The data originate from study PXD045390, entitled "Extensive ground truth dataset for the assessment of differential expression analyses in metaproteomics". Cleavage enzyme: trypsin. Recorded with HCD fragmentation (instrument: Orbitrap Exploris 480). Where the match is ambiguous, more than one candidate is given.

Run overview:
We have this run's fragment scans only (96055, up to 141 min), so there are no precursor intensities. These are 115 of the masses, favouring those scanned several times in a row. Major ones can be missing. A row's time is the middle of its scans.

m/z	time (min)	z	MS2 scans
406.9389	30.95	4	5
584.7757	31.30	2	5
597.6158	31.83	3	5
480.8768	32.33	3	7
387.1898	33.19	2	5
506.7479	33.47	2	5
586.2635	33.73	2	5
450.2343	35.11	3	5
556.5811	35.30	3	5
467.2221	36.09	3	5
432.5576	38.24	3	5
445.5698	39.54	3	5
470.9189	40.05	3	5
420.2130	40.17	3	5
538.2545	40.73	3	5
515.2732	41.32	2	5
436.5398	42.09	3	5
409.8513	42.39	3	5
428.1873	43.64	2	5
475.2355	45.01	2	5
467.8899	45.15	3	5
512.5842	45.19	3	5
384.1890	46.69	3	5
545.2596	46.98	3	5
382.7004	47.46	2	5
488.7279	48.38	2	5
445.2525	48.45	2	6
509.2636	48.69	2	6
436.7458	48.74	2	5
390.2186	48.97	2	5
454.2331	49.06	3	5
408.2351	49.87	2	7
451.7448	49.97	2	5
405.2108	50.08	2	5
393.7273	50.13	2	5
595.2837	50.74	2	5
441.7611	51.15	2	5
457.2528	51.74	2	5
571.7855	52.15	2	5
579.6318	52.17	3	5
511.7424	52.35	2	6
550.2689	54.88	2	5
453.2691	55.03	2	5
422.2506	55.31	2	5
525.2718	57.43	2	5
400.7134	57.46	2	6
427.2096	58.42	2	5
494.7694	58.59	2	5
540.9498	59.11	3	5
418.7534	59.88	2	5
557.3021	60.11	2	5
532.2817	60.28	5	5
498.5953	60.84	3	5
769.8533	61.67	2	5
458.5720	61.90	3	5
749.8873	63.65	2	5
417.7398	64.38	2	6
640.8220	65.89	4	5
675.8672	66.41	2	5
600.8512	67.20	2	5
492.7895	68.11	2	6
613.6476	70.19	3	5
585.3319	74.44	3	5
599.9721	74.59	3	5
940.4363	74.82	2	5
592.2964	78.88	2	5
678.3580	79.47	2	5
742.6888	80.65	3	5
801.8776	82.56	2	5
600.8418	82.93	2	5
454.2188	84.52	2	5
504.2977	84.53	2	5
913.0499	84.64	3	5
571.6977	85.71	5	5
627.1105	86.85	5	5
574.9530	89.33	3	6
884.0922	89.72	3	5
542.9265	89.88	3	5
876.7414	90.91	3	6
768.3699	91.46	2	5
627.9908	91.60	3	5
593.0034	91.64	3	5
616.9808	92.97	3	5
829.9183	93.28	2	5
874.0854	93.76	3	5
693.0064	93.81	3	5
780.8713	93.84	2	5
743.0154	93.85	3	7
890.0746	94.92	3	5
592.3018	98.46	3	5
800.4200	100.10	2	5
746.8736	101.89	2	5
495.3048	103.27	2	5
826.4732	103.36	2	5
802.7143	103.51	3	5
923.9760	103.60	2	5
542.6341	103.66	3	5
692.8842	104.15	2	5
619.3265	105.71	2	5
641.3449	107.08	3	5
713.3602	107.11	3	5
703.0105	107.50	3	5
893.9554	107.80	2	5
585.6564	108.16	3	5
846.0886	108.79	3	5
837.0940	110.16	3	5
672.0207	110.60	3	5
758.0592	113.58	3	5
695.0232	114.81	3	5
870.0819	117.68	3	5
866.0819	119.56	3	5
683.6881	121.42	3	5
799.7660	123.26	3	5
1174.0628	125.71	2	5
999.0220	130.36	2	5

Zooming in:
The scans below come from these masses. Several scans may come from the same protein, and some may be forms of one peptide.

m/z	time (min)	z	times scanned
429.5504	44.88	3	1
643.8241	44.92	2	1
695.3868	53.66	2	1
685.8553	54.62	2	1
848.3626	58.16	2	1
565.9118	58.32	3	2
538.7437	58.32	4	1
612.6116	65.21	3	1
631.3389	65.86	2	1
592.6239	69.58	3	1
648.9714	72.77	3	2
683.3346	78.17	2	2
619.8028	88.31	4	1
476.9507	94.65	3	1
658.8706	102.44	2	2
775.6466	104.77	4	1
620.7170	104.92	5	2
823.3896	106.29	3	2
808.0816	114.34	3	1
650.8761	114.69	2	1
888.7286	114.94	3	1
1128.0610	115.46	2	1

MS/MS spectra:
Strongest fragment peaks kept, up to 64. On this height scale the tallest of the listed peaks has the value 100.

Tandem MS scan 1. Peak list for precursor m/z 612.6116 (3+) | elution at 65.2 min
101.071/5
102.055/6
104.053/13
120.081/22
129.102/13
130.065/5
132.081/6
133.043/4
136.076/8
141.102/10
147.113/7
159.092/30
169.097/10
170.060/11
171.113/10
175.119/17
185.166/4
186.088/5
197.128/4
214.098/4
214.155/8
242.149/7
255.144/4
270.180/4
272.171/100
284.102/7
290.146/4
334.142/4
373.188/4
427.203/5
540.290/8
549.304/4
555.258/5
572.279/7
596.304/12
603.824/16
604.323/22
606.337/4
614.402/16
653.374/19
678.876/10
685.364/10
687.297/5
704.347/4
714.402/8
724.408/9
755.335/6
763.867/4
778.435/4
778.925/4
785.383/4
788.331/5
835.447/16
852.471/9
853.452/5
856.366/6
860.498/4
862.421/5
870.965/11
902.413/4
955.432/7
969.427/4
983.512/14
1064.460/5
Fragment annotation: 272.171 (y2), 159.092 (imm W), 120.081 (imm F), 175.119 (y1), 284.102 (b2-NH3), 572.279 (y5), 102.055 (imm E), 755.335 (b6-NH3), 1064.460 (y9), 555.258 (y5-NH3), 687.297 (y6), 255.144 (y2-NH3), 902.413 (b7-NH3)
Assignment: WNEDKVFETDNADPR (90%)

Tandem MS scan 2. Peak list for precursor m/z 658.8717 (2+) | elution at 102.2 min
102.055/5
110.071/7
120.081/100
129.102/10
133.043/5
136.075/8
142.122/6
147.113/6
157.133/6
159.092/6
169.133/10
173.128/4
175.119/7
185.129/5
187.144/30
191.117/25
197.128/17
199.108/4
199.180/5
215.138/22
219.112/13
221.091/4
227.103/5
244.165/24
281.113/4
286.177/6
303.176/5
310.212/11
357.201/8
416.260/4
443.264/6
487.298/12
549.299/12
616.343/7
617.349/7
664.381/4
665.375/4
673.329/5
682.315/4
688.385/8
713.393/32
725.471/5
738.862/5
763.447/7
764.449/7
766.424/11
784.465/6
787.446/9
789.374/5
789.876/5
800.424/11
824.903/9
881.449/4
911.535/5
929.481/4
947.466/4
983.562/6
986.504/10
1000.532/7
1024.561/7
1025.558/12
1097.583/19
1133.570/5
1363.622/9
Fragment annotation: 787.446 (y7), 136.075 (imm Y), 688.385 (y6), 175.119 (y1), 617.349 (y5), 983.562 (y9), 221.091 (b2)
Assignment: YGLPVVAVVM[+15.9949]PR (90%)
Likely interfering peptide: IGAVHSVVFGGFSPEALAGR, charge 3, m/z 657.69; its peaks: 303.176 (y3), 416.260 (y4), 487.298 (y5), 616.343 (y6), 664.381 (b7), 713.393 (y7), 763.447 (b8), 800.424 (y8), 1024.561 (b11)

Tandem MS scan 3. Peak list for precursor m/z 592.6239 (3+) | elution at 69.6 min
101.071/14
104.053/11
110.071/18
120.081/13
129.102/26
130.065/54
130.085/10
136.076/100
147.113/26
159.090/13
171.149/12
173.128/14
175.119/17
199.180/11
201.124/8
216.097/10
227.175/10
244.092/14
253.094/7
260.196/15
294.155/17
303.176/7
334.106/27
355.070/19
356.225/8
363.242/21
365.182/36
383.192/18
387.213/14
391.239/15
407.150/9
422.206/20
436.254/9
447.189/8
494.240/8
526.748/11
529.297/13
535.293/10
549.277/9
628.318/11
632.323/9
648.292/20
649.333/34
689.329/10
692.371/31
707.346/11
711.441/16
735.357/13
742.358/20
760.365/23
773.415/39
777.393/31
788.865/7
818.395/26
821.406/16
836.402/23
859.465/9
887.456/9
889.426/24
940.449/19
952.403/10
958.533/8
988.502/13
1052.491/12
Fragment annotation: 136.076 (imm Y), 365.182 (y3), 649.333 (y6), 777.393 (y7), 129.102 (a2), 818.395 (b8-H2O), 147.113 (y1), 760.365 (y7-NH3), 836.402 (b8), 422.206 (y4), 940.449 (y8), 110.071 (imm H), 294.155 (b3), 101.071 (imm Q), 159.090 (imm W), 735.357 (b7), 104.053 (imm M), 535.293 (y5), 130.085 (y1-NH3), 549.277 (b6)
Assignment: GVHPASWTYQNIGSMK (99%)

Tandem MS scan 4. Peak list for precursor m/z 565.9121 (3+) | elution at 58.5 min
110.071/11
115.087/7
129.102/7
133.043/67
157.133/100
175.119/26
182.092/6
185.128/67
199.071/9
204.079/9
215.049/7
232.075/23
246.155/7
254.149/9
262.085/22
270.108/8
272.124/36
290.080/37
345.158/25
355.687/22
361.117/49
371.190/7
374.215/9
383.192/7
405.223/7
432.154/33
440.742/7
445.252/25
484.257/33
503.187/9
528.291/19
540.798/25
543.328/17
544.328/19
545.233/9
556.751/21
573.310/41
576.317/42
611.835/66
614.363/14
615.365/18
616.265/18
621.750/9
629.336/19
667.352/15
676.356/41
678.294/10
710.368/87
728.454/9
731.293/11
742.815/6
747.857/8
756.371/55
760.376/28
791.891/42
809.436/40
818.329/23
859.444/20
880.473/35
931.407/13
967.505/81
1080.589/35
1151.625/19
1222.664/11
Fragment annotation: 133.043 (imm C(cam)), 175.119 (y1), 678.294 (y10^2+), 621.750 (y9^2+), 742.815 (y11^2+)
Assignment: NPEIEAFC[+57.0215]DEC[+57.0215]RR (90%)
Likely interfering peptide: IAC[+57.0215]EAALSAVHQAQAR, charge 3, m/z 565.96; its peaks: 185.128 (b2), 246.155 (y2), 345.158 (b3), 374.215 (y3), 445.252 (y4), 573.310 (y5), 710.368 (y6), 809.436 (y7), 880.473 (y8), 967.505 (y9), 1080.589 (y10), 1151.625 (y11), 1222.664 (y12)

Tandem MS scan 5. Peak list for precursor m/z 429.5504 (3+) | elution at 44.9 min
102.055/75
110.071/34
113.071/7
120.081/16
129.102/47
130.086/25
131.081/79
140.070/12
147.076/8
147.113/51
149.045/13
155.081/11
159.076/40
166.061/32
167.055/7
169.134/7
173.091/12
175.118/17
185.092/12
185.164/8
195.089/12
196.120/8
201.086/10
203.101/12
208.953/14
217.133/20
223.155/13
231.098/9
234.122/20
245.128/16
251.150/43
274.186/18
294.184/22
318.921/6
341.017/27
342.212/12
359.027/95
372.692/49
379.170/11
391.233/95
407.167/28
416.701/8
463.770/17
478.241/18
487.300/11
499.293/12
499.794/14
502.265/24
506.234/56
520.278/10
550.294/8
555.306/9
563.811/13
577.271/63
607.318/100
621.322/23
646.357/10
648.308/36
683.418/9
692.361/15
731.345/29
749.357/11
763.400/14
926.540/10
Fragment annotation: 391.233 (y3), 102.055 (a1), 577.271 (b6-H2O), 506.234 (b5-H2O), 147.113 (y1), 129.102 (y1-H2O), 648.308 (b7-H2O), 110.071 (imm H), 407.167 (b4-H2O), 130.086 (y1-NH3), 502.265 (y4-H2O), 621.322 (y5), 294.184 (y2), 120.081 (imm F), 692.361 (y6), 763.400 (y7), 203.101 (a2), 749.357 (b8-H2O), 520.278 (y4), 231.098 (b2), 196.120 (y3^2+)
Assignment: ETGHVAATEPFK (99%)

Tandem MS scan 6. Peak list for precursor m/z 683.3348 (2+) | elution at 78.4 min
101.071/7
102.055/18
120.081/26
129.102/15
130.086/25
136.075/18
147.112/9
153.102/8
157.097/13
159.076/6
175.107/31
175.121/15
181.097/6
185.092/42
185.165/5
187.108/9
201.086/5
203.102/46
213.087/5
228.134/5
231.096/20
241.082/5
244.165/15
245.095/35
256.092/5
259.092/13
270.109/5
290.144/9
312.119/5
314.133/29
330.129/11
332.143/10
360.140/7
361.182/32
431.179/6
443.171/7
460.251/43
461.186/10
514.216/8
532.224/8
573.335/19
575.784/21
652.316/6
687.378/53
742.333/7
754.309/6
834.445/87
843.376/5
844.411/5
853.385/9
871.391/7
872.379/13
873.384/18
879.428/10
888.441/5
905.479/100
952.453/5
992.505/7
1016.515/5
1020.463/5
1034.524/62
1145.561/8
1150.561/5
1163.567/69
Fragment annotation: 905.479 (y8), 834.445 (y7), 1163.567 (y10), 1034.524 (y9), 687.378 (y6), 203.102 (b2), 460.251 (y4), 185.092 (b2-H2O), 361.182 (y3), 175.107 (a2), 314.133 (b3-H2O), 120.081 (imm F), 231.096 (internal TE), 573.335 (y5), 102.055 (imm E), 175.121 (y1), 259.092 (internal EE), 330.129 (internal EEA), 461.186 (b4), 332.143 (b3), 290.144 (y2), 514.216 (b5-H2O), 532.224 (b5), 1145.561 (y10-H2O), 360.140 (internal TEE), 443.171 (b4-H2O), 431.179 (internal TEEA), 312.119 (internal EEA-H2O), 213.087 (internal TE-H2O), 1016.515 (y9-H2O), 241.082 (internal EE-H2O), 228.134 (internal NI), 201.086 (internal EA)
Assignment: TTEEAFNIVADR (99%)

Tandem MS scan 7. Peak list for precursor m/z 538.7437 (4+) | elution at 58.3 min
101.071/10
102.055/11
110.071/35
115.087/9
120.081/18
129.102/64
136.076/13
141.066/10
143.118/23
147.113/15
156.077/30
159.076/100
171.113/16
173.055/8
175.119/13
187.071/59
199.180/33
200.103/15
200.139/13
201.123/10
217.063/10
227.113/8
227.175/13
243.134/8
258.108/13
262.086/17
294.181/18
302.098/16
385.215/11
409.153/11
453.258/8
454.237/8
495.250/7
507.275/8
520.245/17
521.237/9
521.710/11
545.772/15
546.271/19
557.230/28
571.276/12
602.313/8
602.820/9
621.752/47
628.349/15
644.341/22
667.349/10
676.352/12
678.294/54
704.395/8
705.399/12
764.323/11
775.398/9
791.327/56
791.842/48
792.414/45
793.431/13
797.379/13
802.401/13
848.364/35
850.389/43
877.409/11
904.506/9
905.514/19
Against scan 4, this peptide measures about 456.23 Da heavier. Shared peaks include that scan's y1, y9^2+ and y10^2+.
Fragment annotation: 159.076 (a2), 187.071 (b2), 678.294 (y10^2+), 621.752 (y9^2+), 848.364 (y13^2+), 557.230 (y8^2+), 120.081 (imm F), 797.379 (b8), 175.119 (y1), 258.108 (b3), 102.055 (imm E), 521.710 (y7^2+)
Assignment: DAAAKNPEIEAFC[+57.0215]DEC[+57.0215]RR (99%)

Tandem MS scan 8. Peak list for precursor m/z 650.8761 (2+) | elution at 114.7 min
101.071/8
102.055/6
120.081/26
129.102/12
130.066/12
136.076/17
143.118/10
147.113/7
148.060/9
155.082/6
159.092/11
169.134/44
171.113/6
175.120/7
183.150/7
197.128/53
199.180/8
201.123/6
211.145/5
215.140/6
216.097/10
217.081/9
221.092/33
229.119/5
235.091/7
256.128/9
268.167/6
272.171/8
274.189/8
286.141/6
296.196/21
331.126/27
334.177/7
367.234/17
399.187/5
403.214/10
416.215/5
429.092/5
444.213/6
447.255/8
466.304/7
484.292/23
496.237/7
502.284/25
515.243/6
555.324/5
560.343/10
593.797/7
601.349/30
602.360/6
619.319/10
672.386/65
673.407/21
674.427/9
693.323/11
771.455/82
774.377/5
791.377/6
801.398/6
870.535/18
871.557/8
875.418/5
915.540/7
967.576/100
Against scan 2, the neutral mass is about 15.99 Da lighter. Shared peaks include scan 2's b2 and y1. Moved by the same mass: that scan's y5 to 601.349, y6 to 672.386, y7 to 771.455, y9 to 967.576.
Fragment annotation: 967.576 (y9), 771.455 (y7), 672.386 (y6), 197.128 (internal PV), 169.134 (internal PV-CO), 221.092 (b2), 601.349 (y5), 502.284 (y4), 484.292 (y9^2+), 296.196 (internal PVV), 870.535 (y8), 136.076 (imm Y), 367.234 (internal GLPV), 403.214 (y3), 143.118 (internal GL-CO), 272.171 (y2), 175.120 (y1), 466.304 (internal PVVAV), 334.177 (b3), 183.150 (internal LP-CO), 268.167 (internal GLP), 171.113 (internal GL), 211.145 (internal LP)
Assignment: YGLPVVAVVMPR (99%)

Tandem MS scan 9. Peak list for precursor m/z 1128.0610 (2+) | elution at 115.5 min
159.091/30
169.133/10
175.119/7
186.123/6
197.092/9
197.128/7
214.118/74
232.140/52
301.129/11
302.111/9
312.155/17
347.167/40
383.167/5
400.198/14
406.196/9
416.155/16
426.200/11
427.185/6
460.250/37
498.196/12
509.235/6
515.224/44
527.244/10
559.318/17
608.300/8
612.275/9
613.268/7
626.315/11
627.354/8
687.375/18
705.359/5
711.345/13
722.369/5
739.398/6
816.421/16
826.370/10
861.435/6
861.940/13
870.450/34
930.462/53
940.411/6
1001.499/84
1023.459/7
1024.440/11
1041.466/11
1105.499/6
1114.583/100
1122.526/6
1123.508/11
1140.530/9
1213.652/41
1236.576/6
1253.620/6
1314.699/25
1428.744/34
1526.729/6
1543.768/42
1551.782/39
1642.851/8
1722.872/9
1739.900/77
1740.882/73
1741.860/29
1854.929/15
Fragment annotation: 1114.583 (y10), 1001.499 (y9), 1739.900 (y16), 214.118 (b2), 930.462 (y8), 232.140 (y2), 515.224 (b4), 1543.768 (y14), 1213.652 (y11), 347.167 (y3), 460.250 (y4), 1428.744 (y13), 870.450 (y16^2+), 159.091 (imm W), 1314.699 (y12), 687.375 (y6), 312.155 (internal DPV), 559.318 (y5), 416.155 (internal NWD), 816.421 (y7), 1854.929 (y17), 400.198 (b3), 861.940 (y16-NH3^2+), 711.345 (b6), 498.196 (b4-NH3), 1041.466 (b9), 1024.440 (b9-NH3), 626.315 (internal PVDNTV), 426.200 (internal PVDN), 301.129 (internal NW), 1123.508 (b10-NH3), 169.133 (internal PV-CO), 826.370 (b7), 527.244 (internal PVDNT), 1140.530 (b10), 302.111 (internal WD), 1722.872 (y16-NH3), 612.275 (b5), 197.092 (b2-NH3), 197.128 (internal PV), 1023.459 (b9-H2O), 175.119 (y1), 1122.526 (b10-H2O), 940.411 (b8), 186.123 (a2), 1253.620 (b11), 861.435 (y16-H2O^2+), 1526.729 (y14-NH3), 1236.576 (b11-NH3), 383.167 (b3-NH3)
Assignment: VNWDPVDNTVLANEQVIDGR as its M+1 isotope (99%)

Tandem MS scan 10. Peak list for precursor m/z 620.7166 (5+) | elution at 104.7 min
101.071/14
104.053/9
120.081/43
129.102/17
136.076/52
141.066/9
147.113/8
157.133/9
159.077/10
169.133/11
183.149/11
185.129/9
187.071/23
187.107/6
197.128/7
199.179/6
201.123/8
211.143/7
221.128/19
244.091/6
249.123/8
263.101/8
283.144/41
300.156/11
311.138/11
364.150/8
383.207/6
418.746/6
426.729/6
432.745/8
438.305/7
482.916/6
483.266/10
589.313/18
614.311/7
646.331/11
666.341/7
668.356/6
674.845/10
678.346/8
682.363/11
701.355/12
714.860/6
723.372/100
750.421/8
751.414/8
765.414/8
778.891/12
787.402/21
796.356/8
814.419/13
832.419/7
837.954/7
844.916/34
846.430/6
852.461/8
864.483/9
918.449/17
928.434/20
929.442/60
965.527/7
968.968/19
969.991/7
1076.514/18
Fragment annotation: 723.372 (y12^2+), 120.081 (imm F), 844.916 (y14^2+), 187.071 (b2), 787.402 (y13^2+), 968.968 (y16^2+), 589.313 (y9^2+), 918.449 (y15^2+), 101.071 (imm Q), 778.891 (y13-NH3^2+), 300.156 (b3), 646.331 (y10^2+), 159.077 (a2), 674.845 (y11^2+), 364.150 (internal TFD), 852.461 (y6), 678.346 (y5-H2O), 438.305 (internal LPVK), 666.341 (y11-NH3^2+), 426.729 (y6^2+), 714.860 (y12-NH3^2+)
Assignment: ADLPVKLPDDVTFDQPGNPLDRHPTWR (90%)

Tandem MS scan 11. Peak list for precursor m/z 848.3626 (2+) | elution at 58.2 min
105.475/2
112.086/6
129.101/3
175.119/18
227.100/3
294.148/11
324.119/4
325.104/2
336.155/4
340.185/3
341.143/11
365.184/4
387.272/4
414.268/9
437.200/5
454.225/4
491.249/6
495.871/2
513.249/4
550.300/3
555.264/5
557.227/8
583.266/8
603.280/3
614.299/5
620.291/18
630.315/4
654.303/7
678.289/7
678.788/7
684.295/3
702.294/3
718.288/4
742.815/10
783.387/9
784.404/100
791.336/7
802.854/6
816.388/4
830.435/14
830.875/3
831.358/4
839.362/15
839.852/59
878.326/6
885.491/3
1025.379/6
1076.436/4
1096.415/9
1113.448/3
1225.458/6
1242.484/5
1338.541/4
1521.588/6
The same neutral mass as scan 4, in a different charge state and at about the same time. The peaks in common include that scan's y1, y10^2+ and y11^2+.
Fragment annotation: 839.852 (prec-NH3^2+), 175.119 (y1), 620.291 (y4), 839.362 (prec-H2O^2+), 341.143 (b3), 742.815 (y11^2+), 1096.415 (y8-NH3), 557.227 (y8^2+), 583.266 (b5), 678.788 (y10^2+ isotope), 654.303 (b6), 678.289 (y10^2+), 791.336 (y12^2+), 1225.458 (y9-NH3), 1025.379 (y7-NH3), 878.326 (y6-NH3), 112.086 (imm R-NH3), 491.249 (y3), 1521.588 (b12), 437.200 (b4-NH3), 1242.484 (y9), 454.225 (b4), 718.288 (y5-NH3), 1338.541 (y10-NH3), 324.119 (b3-NH3), 1076.436 (b9), 1113.448 (y8), 340.185 (internal PEI), 227.100 (internal PE)
Assignment: NPEIEAFC[+57.0215]DEC[+57.0215]RR (99%)

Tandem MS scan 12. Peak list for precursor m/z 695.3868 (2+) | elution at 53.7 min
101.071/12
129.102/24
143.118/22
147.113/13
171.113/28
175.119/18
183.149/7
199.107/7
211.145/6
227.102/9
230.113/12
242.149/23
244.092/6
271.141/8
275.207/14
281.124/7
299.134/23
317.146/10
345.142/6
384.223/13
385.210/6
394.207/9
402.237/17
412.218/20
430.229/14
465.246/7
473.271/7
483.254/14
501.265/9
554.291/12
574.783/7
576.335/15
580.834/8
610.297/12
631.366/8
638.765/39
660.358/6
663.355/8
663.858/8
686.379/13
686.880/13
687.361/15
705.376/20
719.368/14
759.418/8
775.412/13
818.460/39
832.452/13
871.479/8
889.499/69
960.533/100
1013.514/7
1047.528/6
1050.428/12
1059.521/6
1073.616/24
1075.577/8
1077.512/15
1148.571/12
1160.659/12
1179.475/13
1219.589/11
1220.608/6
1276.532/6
Fragment annotation: 960.533 (y9), 889.499 (y8), 818.460 (y7), 1073.616 (y10), 129.102 (y1-H2O), 299.134 (b4-H2O), 705.376 (y6), 412.218 (b5-H2O), 402.237 (a5), 687.361 (y6-H2O), 576.335 (y5), 483.254 (b6-H2O), 430.229 (b5), 275.207 (y2), 147.113 (y1), 686.880 (prec-H2O^2+ isotope), 686.379 (prec-H2O^2+), 230.113 (b3), 554.291 (b7-H2O), 1160.659 (y11), 101.071 (a2), 317.146 (b4), 501.265 (b6), 580.834 (y11^2+), 871.479 (y8-H2O), 473.271 (a6), 385.210 (internal AALE)
Assignment: AGTSLAALETAEKK (99%)
Likely interfering peptide: AVAAGM[+15.9949]NPMDLKR, charge 2, m/z 695.35; its peaks: 171.113 (b2), 175.119 (y1), 242.149 (b3), 759.418 (y6), 1077.512 (y9), 1219.589 (y11)

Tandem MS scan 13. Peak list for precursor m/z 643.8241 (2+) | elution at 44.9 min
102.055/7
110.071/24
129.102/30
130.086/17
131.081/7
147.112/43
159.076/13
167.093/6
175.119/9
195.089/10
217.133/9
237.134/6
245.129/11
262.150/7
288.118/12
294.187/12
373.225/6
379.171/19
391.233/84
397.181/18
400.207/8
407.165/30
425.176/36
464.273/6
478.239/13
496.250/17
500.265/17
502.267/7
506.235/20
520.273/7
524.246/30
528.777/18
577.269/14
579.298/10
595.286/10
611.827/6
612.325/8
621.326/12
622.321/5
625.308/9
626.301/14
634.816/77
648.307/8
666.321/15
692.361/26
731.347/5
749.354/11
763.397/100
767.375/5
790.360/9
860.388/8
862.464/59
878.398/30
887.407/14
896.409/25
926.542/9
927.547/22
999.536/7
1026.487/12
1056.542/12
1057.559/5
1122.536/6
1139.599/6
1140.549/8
Same neutral mass as scan 5, at another charge and at about the same time. Shared peaks include scan 5's y1, y3, y4, y5, y6 and y7.
Fragment annotation: 763.397 (y7), 391.233 (y3), 634.816 (prec-H2O^2+), 862.464 (y8), 147.112 (y1), 425.176 (b4), 524.246 (b5), 129.102 (y1-H2O), 407.165 (b4-H2O), 878.398 (b9-H2O), 692.361 (y6), 896.409 (b9), 110.071 (imm H), 506.235 (b5-H2O), 528.777 (y10^2+), 397.181 (a4), 496.250 (a5), 130.086 (y1-NH3), 500.265 (y9^2+), 666.321 (b7), 577.269 (b6-H2O), 159.076 (internal TG), 288.118 (b3), 621.326 (y5), 1056.542 (y10), 245.129 (internal PF), 749.354 (b8-H2O), 195.089 (internal GH), 595.286 (b6), 579.298 (y11^2+), 217.133 (internal PF-CO), 648.307 (b7-H2O), 131.081 (internal TG-CO), 502.267 (y4-H2O), 102.055 (a1), 520.273 (y4), 999.536 (y9), 237.134 (internal HV), 167.093 (internal GH-CO), 373.225 (y3-H2O), 767.375 (b8)
Assignment: ETGHVAATEPFK (99%)

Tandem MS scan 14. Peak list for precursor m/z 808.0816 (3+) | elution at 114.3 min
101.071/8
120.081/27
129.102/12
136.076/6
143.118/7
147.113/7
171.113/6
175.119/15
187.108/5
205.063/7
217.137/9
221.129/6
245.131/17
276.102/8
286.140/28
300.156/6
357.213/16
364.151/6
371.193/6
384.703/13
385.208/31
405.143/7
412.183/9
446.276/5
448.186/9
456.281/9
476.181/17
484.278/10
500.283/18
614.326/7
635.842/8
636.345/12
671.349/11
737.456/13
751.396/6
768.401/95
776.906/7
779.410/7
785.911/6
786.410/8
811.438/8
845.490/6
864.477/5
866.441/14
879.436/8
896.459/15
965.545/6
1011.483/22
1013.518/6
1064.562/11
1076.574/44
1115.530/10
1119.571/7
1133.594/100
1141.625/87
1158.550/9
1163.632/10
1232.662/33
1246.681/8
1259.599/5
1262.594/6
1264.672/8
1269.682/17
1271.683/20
Fragment annotation: 768.401 (y7), 120.081 (imm F), 1011.483 (y9), 500.283 (y4), 175.119 (y1), 896.459 (y8), 384.703 (y7^2+), 737.456 (b7), 1064.562 (b10), 671.349 (y6), 1163.632 (b11), 1158.550 (y10), 101.071 (imm Q), 879.436 (y8-NH3), 1246.681 (b12-H2O), 1264.672 (b12), 614.326 (y5), 300.156 (b3), 1013.518 (y18^2+), 364.151 (internal TFD), 1259.599 (y11)
Assignment: ADLPVKLPDDVTFDQPGNPLDR (99%)
Likely interfering peptide: AEM[+15.9949]GAPDLADAIWLK, charge 2, m/z 808.90; its peaks: 147.113 (y1), 405.143 (b4), 446.276 (y3), 476.181 (b5), 1141.625 (y10), 1269.682 (y12)

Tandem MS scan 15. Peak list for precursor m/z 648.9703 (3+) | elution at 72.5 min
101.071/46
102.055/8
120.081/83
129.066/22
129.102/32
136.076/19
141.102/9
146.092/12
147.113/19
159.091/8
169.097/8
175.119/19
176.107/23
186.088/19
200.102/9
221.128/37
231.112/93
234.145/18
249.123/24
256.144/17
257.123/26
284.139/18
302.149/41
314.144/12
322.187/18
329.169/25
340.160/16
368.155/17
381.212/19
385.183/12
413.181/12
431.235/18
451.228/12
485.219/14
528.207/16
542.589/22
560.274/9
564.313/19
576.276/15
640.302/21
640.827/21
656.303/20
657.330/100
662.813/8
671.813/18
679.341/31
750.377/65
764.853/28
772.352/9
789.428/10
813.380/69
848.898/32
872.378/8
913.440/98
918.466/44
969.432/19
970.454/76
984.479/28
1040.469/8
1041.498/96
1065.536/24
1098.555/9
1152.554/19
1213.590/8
Fragment annotation: 657.330 (y6), 231.112 (b2-H2O), 120.081 (imm F), 970.454 (y9), 813.380 (y14^2+), 302.149 (b3-H2O), 221.128 (a2), 848.898 (y15^2+), 764.853 (y13^2+), 257.123 (internal AAN), 329.169 (y6^2+), 249.123 (b2), 542.589 (y14^3+), 640.302 (y6-NH3), 656.303 (internal PWEDK), 175.119 (y1), 186.088 (internal AN), 431.235 (y4), 284.139 (internal PW), 671.813 (y12^2+), 256.144 (internal PW-CO), 528.207 (internal PWED), 413.181 (internal PWE), 141.102 (internal AP-CO), 1098.555 (y10), 560.274 (y5), 772.352 (y7), 169.097 (internal AP), 102.055 (imm E), 662.813 (y12-H2O^2+), 159.091 (imm W)
Assignment: FTAPWEDKPTDPEAANR (90%)

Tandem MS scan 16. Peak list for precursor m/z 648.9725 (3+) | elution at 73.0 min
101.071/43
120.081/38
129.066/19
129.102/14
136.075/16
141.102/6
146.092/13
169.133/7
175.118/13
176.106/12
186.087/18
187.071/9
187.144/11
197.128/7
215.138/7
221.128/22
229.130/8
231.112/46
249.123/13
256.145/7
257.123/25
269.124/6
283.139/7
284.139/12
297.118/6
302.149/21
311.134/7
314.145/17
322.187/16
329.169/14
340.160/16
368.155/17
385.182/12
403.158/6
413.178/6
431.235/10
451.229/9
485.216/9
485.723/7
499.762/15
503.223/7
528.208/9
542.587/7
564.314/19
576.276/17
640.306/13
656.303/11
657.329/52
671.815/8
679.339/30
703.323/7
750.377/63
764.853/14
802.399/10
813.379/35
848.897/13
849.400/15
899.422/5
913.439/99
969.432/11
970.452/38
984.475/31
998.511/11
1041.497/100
The same precursor as scan 15 and at about the same time. The peaks in common include that scan's y6, y6^2+, y9, y12^2+, y13^2+, y14^2+, y14^3+ and y15^2+.
Fragment annotation: 657.329 (y6), 231.112 (b2-H2O), 120.081 (imm F), 970.452 (y9), 813.379 (y14^2+), 257.123 (internal AAN), 221.128 (a2), 302.149 (b3-H2O), 849.400 (y15^2+ isotope), 764.853 (y13^2+), 329.169 (y6^2+), 848.897 (y15^2+), 249.123 (b2), 175.118 (y1), 640.306 (y6-NH3), 656.303 (internal PWEDK), 431.235 (y4), 528.208 (internal PWED), 671.815 (y12^2+), 542.587 (y14^3+), 413.178 (internal PWE), 899.422 (y16^2+)
Assignment: FTAPWEDKPTDPEAANR (99%)

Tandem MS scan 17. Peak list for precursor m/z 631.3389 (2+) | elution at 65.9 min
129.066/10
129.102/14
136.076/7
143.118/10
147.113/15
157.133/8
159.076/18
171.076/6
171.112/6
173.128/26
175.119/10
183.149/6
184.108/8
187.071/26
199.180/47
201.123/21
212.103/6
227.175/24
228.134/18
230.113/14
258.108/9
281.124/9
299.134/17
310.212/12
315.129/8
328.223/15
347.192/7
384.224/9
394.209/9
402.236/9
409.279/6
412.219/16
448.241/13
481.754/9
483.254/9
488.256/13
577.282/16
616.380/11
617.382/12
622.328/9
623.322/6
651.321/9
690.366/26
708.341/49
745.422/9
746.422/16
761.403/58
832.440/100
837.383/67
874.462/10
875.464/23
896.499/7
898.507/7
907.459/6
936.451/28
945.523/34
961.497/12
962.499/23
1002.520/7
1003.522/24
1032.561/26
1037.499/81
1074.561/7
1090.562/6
Relative to scan 12, this peptide measures about 128.10 Da lighter. Shared peaks include scan 12's b3 and y1. Moved by the same mass: that scan's y5 to 448.241 (y4 here), y6 to 577.282 (y5 here), y7 to 690.366 (y6 here), y8 to 761.403 (y7 here), y9 to 832.440 (y8 here).
Fragment annotation: 832.440 (y8), 761.403 (y7), 945.523 (y9), 1032.561 (y10), 690.366 (y6), 299.134 (b4-H2O), 412.219 (b5-H2O), 577.282 (y5), 147.113 (y1), 230.113 (b3), 129.102 (y1-H2O), 448.241 (y4), 129.066 (b2), 622.328 (prec-H2O^2+), 483.254 (b6-H2O), 347.192 (y3), 212.103 (b3-H2O)
Assignment: AGTSLAALETAEK (99%)
Likely interfering peptide: LITVEGYGNAAR, charge 2, m/z 632.34; its peaks: 175.119 (y1), 227.175 (b2), 328.223 (b3), 488.256 (y5), 651.321 (y6), 708.341 (y7), 837.383 (y8), 936.451 (y9), 1037.499 (y10)

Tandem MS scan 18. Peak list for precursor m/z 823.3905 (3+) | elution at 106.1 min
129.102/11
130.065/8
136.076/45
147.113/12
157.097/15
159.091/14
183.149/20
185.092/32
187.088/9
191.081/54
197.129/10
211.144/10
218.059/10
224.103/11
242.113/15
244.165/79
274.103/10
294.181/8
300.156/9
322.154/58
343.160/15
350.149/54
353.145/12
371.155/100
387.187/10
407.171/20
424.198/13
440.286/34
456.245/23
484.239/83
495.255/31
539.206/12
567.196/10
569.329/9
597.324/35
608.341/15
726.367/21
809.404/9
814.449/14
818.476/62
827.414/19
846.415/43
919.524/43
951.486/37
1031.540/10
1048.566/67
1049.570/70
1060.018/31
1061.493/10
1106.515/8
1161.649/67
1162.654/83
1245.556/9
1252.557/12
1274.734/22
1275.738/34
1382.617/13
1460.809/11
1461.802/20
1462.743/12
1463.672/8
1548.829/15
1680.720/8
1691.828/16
Fragment annotation: 244.165 (y2), 322.154 (a2), 350.149 (b2), 136.076 (imm Y), 846.415 (y15^2+), 951.486 (y17^2+), 440.286 (y4), 1060.018 (y19^2+), 407.171 (b3), 1691.828 (y15), 159.091 (imm W), 1382.617 (y12), 539.206 (a4), 147.113 (y1), 129.102 (y1-H2O), 567.196 (b4), 1245.556 (y11), 294.181 (internal PVP)
Assignment: YWGC[+57.0215]PIPVIHC[+57.0215]DDC[+57.0215]GVVPVPK (90%)

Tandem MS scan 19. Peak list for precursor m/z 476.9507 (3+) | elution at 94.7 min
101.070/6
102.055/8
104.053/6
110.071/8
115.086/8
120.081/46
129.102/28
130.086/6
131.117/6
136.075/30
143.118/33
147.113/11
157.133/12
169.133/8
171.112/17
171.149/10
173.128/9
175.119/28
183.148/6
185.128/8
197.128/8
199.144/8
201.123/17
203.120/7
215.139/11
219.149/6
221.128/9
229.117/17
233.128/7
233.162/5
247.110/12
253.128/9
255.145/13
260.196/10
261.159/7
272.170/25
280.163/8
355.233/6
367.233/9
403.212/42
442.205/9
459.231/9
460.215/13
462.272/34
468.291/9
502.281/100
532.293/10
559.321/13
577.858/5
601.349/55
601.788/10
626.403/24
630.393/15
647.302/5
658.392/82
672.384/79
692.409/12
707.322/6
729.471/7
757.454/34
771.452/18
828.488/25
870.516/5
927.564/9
Against scan 8, this peptide measures about 128.09 Da heavier. The peaks in common include scan 8's y1, y2, y3, y4, y5, y6, y7 and y8. Moved by the same mass: scan 8's b3 to 462.272 (b4 here).
Fragment annotation: 502.281 (y4), 658.392 (b6), 672.384 (y6), 601.349 (y5), 403.212 (y3), 757.454 (b7), 462.272 (b4), 143.118 (internal GL-CO), 136.075 (imm Y), 175.119 (y1), 828.488 (b8), 272.170 (y2), 771.452 (y7), 171.112 (internal GL), 630.393 (a6), 255.145 (y2-NH3), 559.321 (b5), 171.149 (internal VV-CO), 927.564 (b9), 367.233 (internal GLPV), 199.144 (internal VV), 197.128 (internal PV), 169.133 (internal PV-CO), 280.163 (b5^2+), 104.053 (imm M), 870.516 (y8)
Assignment: KYGLPVVAVVMPR (99%)

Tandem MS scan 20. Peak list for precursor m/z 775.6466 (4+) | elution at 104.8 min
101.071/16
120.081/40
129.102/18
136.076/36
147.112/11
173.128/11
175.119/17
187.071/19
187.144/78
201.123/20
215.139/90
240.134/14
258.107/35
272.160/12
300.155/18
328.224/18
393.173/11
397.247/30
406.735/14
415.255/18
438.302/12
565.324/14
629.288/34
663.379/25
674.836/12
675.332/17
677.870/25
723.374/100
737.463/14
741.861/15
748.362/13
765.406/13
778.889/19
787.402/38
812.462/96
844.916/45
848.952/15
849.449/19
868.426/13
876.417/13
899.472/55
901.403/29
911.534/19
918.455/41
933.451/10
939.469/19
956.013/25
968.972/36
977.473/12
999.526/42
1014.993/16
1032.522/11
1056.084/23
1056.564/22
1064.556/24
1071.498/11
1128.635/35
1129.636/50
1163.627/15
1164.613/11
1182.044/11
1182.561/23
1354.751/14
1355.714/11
Same neutral mass as scan 10, at another charge and at about the same time. The peaks in common include that scan's b2, b3, y11^2+, y12^2+, y13^2+, y14^2+, y15^2+ and y16^2+.
Fragment annotation: 723.374 (y12^2+), 844.916 (y14^2+), 918.455 (y15^2+), 120.081 (imm F), 787.402 (y13^2+), 968.972 (y16^2+), 1064.556 (b10), 187.071 (b2), 778.889 (y13-NH3^2+), 300.155 (b3), 675.332 (y11^2+ isotope), 175.119 (y1), 101.071 (imm Q), 1163.627 (b11), 737.463 (b7), 674.836 (y11^2+), 272.160 (a3), 1182.044 (y20^2+)
Assignment: ADLPVKLPDDVTFDQPGNPLDRHPTWR (90%)
Likely interfering peptide: TLLSITDNISGADIVPPKDTVR, charge 3, m/z 775.76; its peaks: 215.139 (b2), 328.224 (b3), 415.255 (b4), 812.462 (y7), 911.534 (y8)

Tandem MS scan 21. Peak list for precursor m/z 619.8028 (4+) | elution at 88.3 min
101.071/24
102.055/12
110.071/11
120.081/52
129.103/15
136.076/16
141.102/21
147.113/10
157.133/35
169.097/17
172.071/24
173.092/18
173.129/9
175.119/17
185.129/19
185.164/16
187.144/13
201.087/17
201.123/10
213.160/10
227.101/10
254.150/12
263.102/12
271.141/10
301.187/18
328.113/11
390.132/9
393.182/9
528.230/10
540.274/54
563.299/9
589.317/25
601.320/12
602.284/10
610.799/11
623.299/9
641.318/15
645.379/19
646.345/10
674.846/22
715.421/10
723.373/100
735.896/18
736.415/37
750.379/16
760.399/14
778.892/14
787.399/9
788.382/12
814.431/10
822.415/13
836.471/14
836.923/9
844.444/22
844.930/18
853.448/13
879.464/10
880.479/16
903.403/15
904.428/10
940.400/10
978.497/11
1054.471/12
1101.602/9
Against scan 10, the neutral mass is about 623.36 Da lighter. The peaks in common include that scan's y9^2+, y10^2+, y11^2+, y12^2+, y13^2+ and y14^2+.
Fragment annotation: 723.373 (y12^2+), 540.274 (b5), 120.081 (imm F), 589.317 (y9^2+), 101.071 (imm Q), 674.846 (y11^2+), 844.930 (y14^2+), 175.119 (y1), 903.403 (b8), 641.318 (b6), 778.892 (y13-NH3^2+), 788.382 (b7), 328.113 (internal PDD), 110.071 (imm H), 528.230 (internal PDDVT), 646.345 (y10^2+), 623.299 (b6-H2O), 787.399 (y13^2+)
Assignment: LPDDVTFDQPGNPLDRHPTWR (90%)

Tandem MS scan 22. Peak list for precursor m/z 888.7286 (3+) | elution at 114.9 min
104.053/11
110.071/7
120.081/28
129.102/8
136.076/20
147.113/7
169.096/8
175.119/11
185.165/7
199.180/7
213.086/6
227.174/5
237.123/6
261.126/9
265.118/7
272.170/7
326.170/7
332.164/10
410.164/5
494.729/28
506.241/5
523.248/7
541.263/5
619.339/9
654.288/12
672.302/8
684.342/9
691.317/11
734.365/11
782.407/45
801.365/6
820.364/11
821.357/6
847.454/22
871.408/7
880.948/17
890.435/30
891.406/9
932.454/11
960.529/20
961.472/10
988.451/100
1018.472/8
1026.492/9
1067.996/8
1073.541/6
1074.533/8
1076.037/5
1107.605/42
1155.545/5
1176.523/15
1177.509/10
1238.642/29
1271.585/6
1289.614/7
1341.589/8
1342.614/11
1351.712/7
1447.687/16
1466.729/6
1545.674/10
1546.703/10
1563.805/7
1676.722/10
Fragment annotation: 988.451 (y9), 120.081 (imm F), 494.729 (y9^2+), 136.076 (imm Y), 1176.523 (y11), 820.364 (y7), 175.119 (y1), 104.053 (imm M), 691.317 (y6), 1545.674 (b14), 1676.722 (b15), 684.342 (b6), 891.406 (y8), 1341.589 (b12), 110.071 (imm H), 506.241 (y4), 1155.545 (b10)
Assignment: GYNVLHPMGWDAFGMPAENAAMER (90%)

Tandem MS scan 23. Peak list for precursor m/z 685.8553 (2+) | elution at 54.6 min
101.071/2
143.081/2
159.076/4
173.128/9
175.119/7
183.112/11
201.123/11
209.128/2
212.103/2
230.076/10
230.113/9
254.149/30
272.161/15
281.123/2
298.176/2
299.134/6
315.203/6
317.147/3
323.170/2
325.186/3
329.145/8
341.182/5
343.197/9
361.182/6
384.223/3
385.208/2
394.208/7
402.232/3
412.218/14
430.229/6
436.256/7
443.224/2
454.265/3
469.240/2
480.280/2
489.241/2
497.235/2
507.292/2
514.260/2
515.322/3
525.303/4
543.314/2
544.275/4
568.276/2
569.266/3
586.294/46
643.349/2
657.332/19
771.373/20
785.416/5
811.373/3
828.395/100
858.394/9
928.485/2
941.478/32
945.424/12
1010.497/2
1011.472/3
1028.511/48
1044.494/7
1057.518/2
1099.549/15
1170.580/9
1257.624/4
Fragment annotation: 828.395 (y8), 1028.511 (y10), 586.294 (y5), 941.478 (y9), 254.149 (b3-H2O), 771.373 (y7), 657.332 (y6), 272.161 (b3), 1099.549 (y11), 412.218 (b5-H2O), 183.112 (b2-H2O), 201.123 (b2), 1170.580 (y12), 343.197 (b4), 230.113 (internal SAA), 173.128 (a2), 175.119 (y1), 430.229 (b5), 361.182 (y3), 315.203 (a4), 785.416 (b9), 525.303 (b6-H2O), 1257.624 (y13), 159.076 (internal SA), 325.186 (b4-H2O), 317.147 (internal SAAS), 811.373 (y8-NH3), 569.266 (y5-NH3), 402.232 (a5), 1010.497 (y10-H2O), 543.314 (b6), 143.081 (internal AA), 212.103 (internal SAA-H2O), 101.071 (imm Q), 489.241 (y4)
Assignment: LSAASLGNAPQGER (99%)
Likely interfering peptide: DNVVSPEAEAEGR, charge 2, m/z 686.82; its peaks: 230.076 (b2), 329.145 (b3), 858.394 (y8), 945.424 (y9), 1044.494 (y10)

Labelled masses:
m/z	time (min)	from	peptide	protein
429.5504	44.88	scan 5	ETGHVAATEPFK	leuS2 (or a close relative)
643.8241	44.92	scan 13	ETGHVAATEPFK	leuS2 (or a close relative)
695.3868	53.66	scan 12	AGTSLAALETAEKK	leuS2 (or a close relative)
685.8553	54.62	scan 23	LSAASLGNAPQGER	leuS2
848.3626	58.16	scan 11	NPEIEAFC[+57.0215]DEC[+57.0215]RR	leuS2
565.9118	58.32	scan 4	NPEIEAFC[+57.0215]DEC[+57.0215]RR	leuS2
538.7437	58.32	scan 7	DAAAKNPEIEAFC[+57.0215]DEC[+57.0215]RR	leuS2
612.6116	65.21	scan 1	WNEDKVFETDNADPR	leuS2
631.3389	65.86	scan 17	AGTSLAALETAEK	leuS2 (or a close relative)
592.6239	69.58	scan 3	GVHPASWTYQNIGSMK	leuS2 (or a close relative)
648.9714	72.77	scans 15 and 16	FTAPWEDKPTDPEAANR	leuS2
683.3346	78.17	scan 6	TTEEAFNIVADR	leuS2 (or a close relative)
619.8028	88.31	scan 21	LPDDVTFDQPGNPLDRHPTWR	leuS2 (or a close relative)
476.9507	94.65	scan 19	KYGLPVVAVVMPR	leuS2
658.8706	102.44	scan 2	YGLPVVAVVM[+15.9949]PR	leuS2
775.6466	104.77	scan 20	ADLPVKLPDDVTFDQPGNPLDRHPTWR	leuS2
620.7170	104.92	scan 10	ADLPVKLPDDVTFDQPGNPLDRHPTWR	leuS2
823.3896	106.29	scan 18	YWGC[+57.0215]PIPVIHC[+57.0215]DDC[+57.0215]GVVPVPK	leuS2 (or a close relative)
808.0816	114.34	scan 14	ADLPVKLPDDVTFDQPGNPLDR	leuS2
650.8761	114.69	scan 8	YGLPVVAVVMPR	leuS2
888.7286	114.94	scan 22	GYNVLHPMGWDAFGMPAENAAMER	leuS2 (or a close relative)
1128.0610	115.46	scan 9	VNWDPVDNTVLANEQVIDGR as its M+1 isotope	leuS2 (or a close relative)

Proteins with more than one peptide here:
- Scans 1, 2, 3, 4, 5, 6, 7, 8, 9, 10, 11, 12, 13, 14, 15, 16, 17, 18, 19, 20, 21, 22 and 23: 18 peptides of Leucine--tRNA ligase 2 (leuS2, Q1MA25, Rhizobium johnstonii). These scans cover residues 19-33, 71-110, 157-176, 276-307, 358-370, 400-425, 441-488, 519-535 and 565-576 of its 876 residues. 9 of the peptides could also come from a close relative.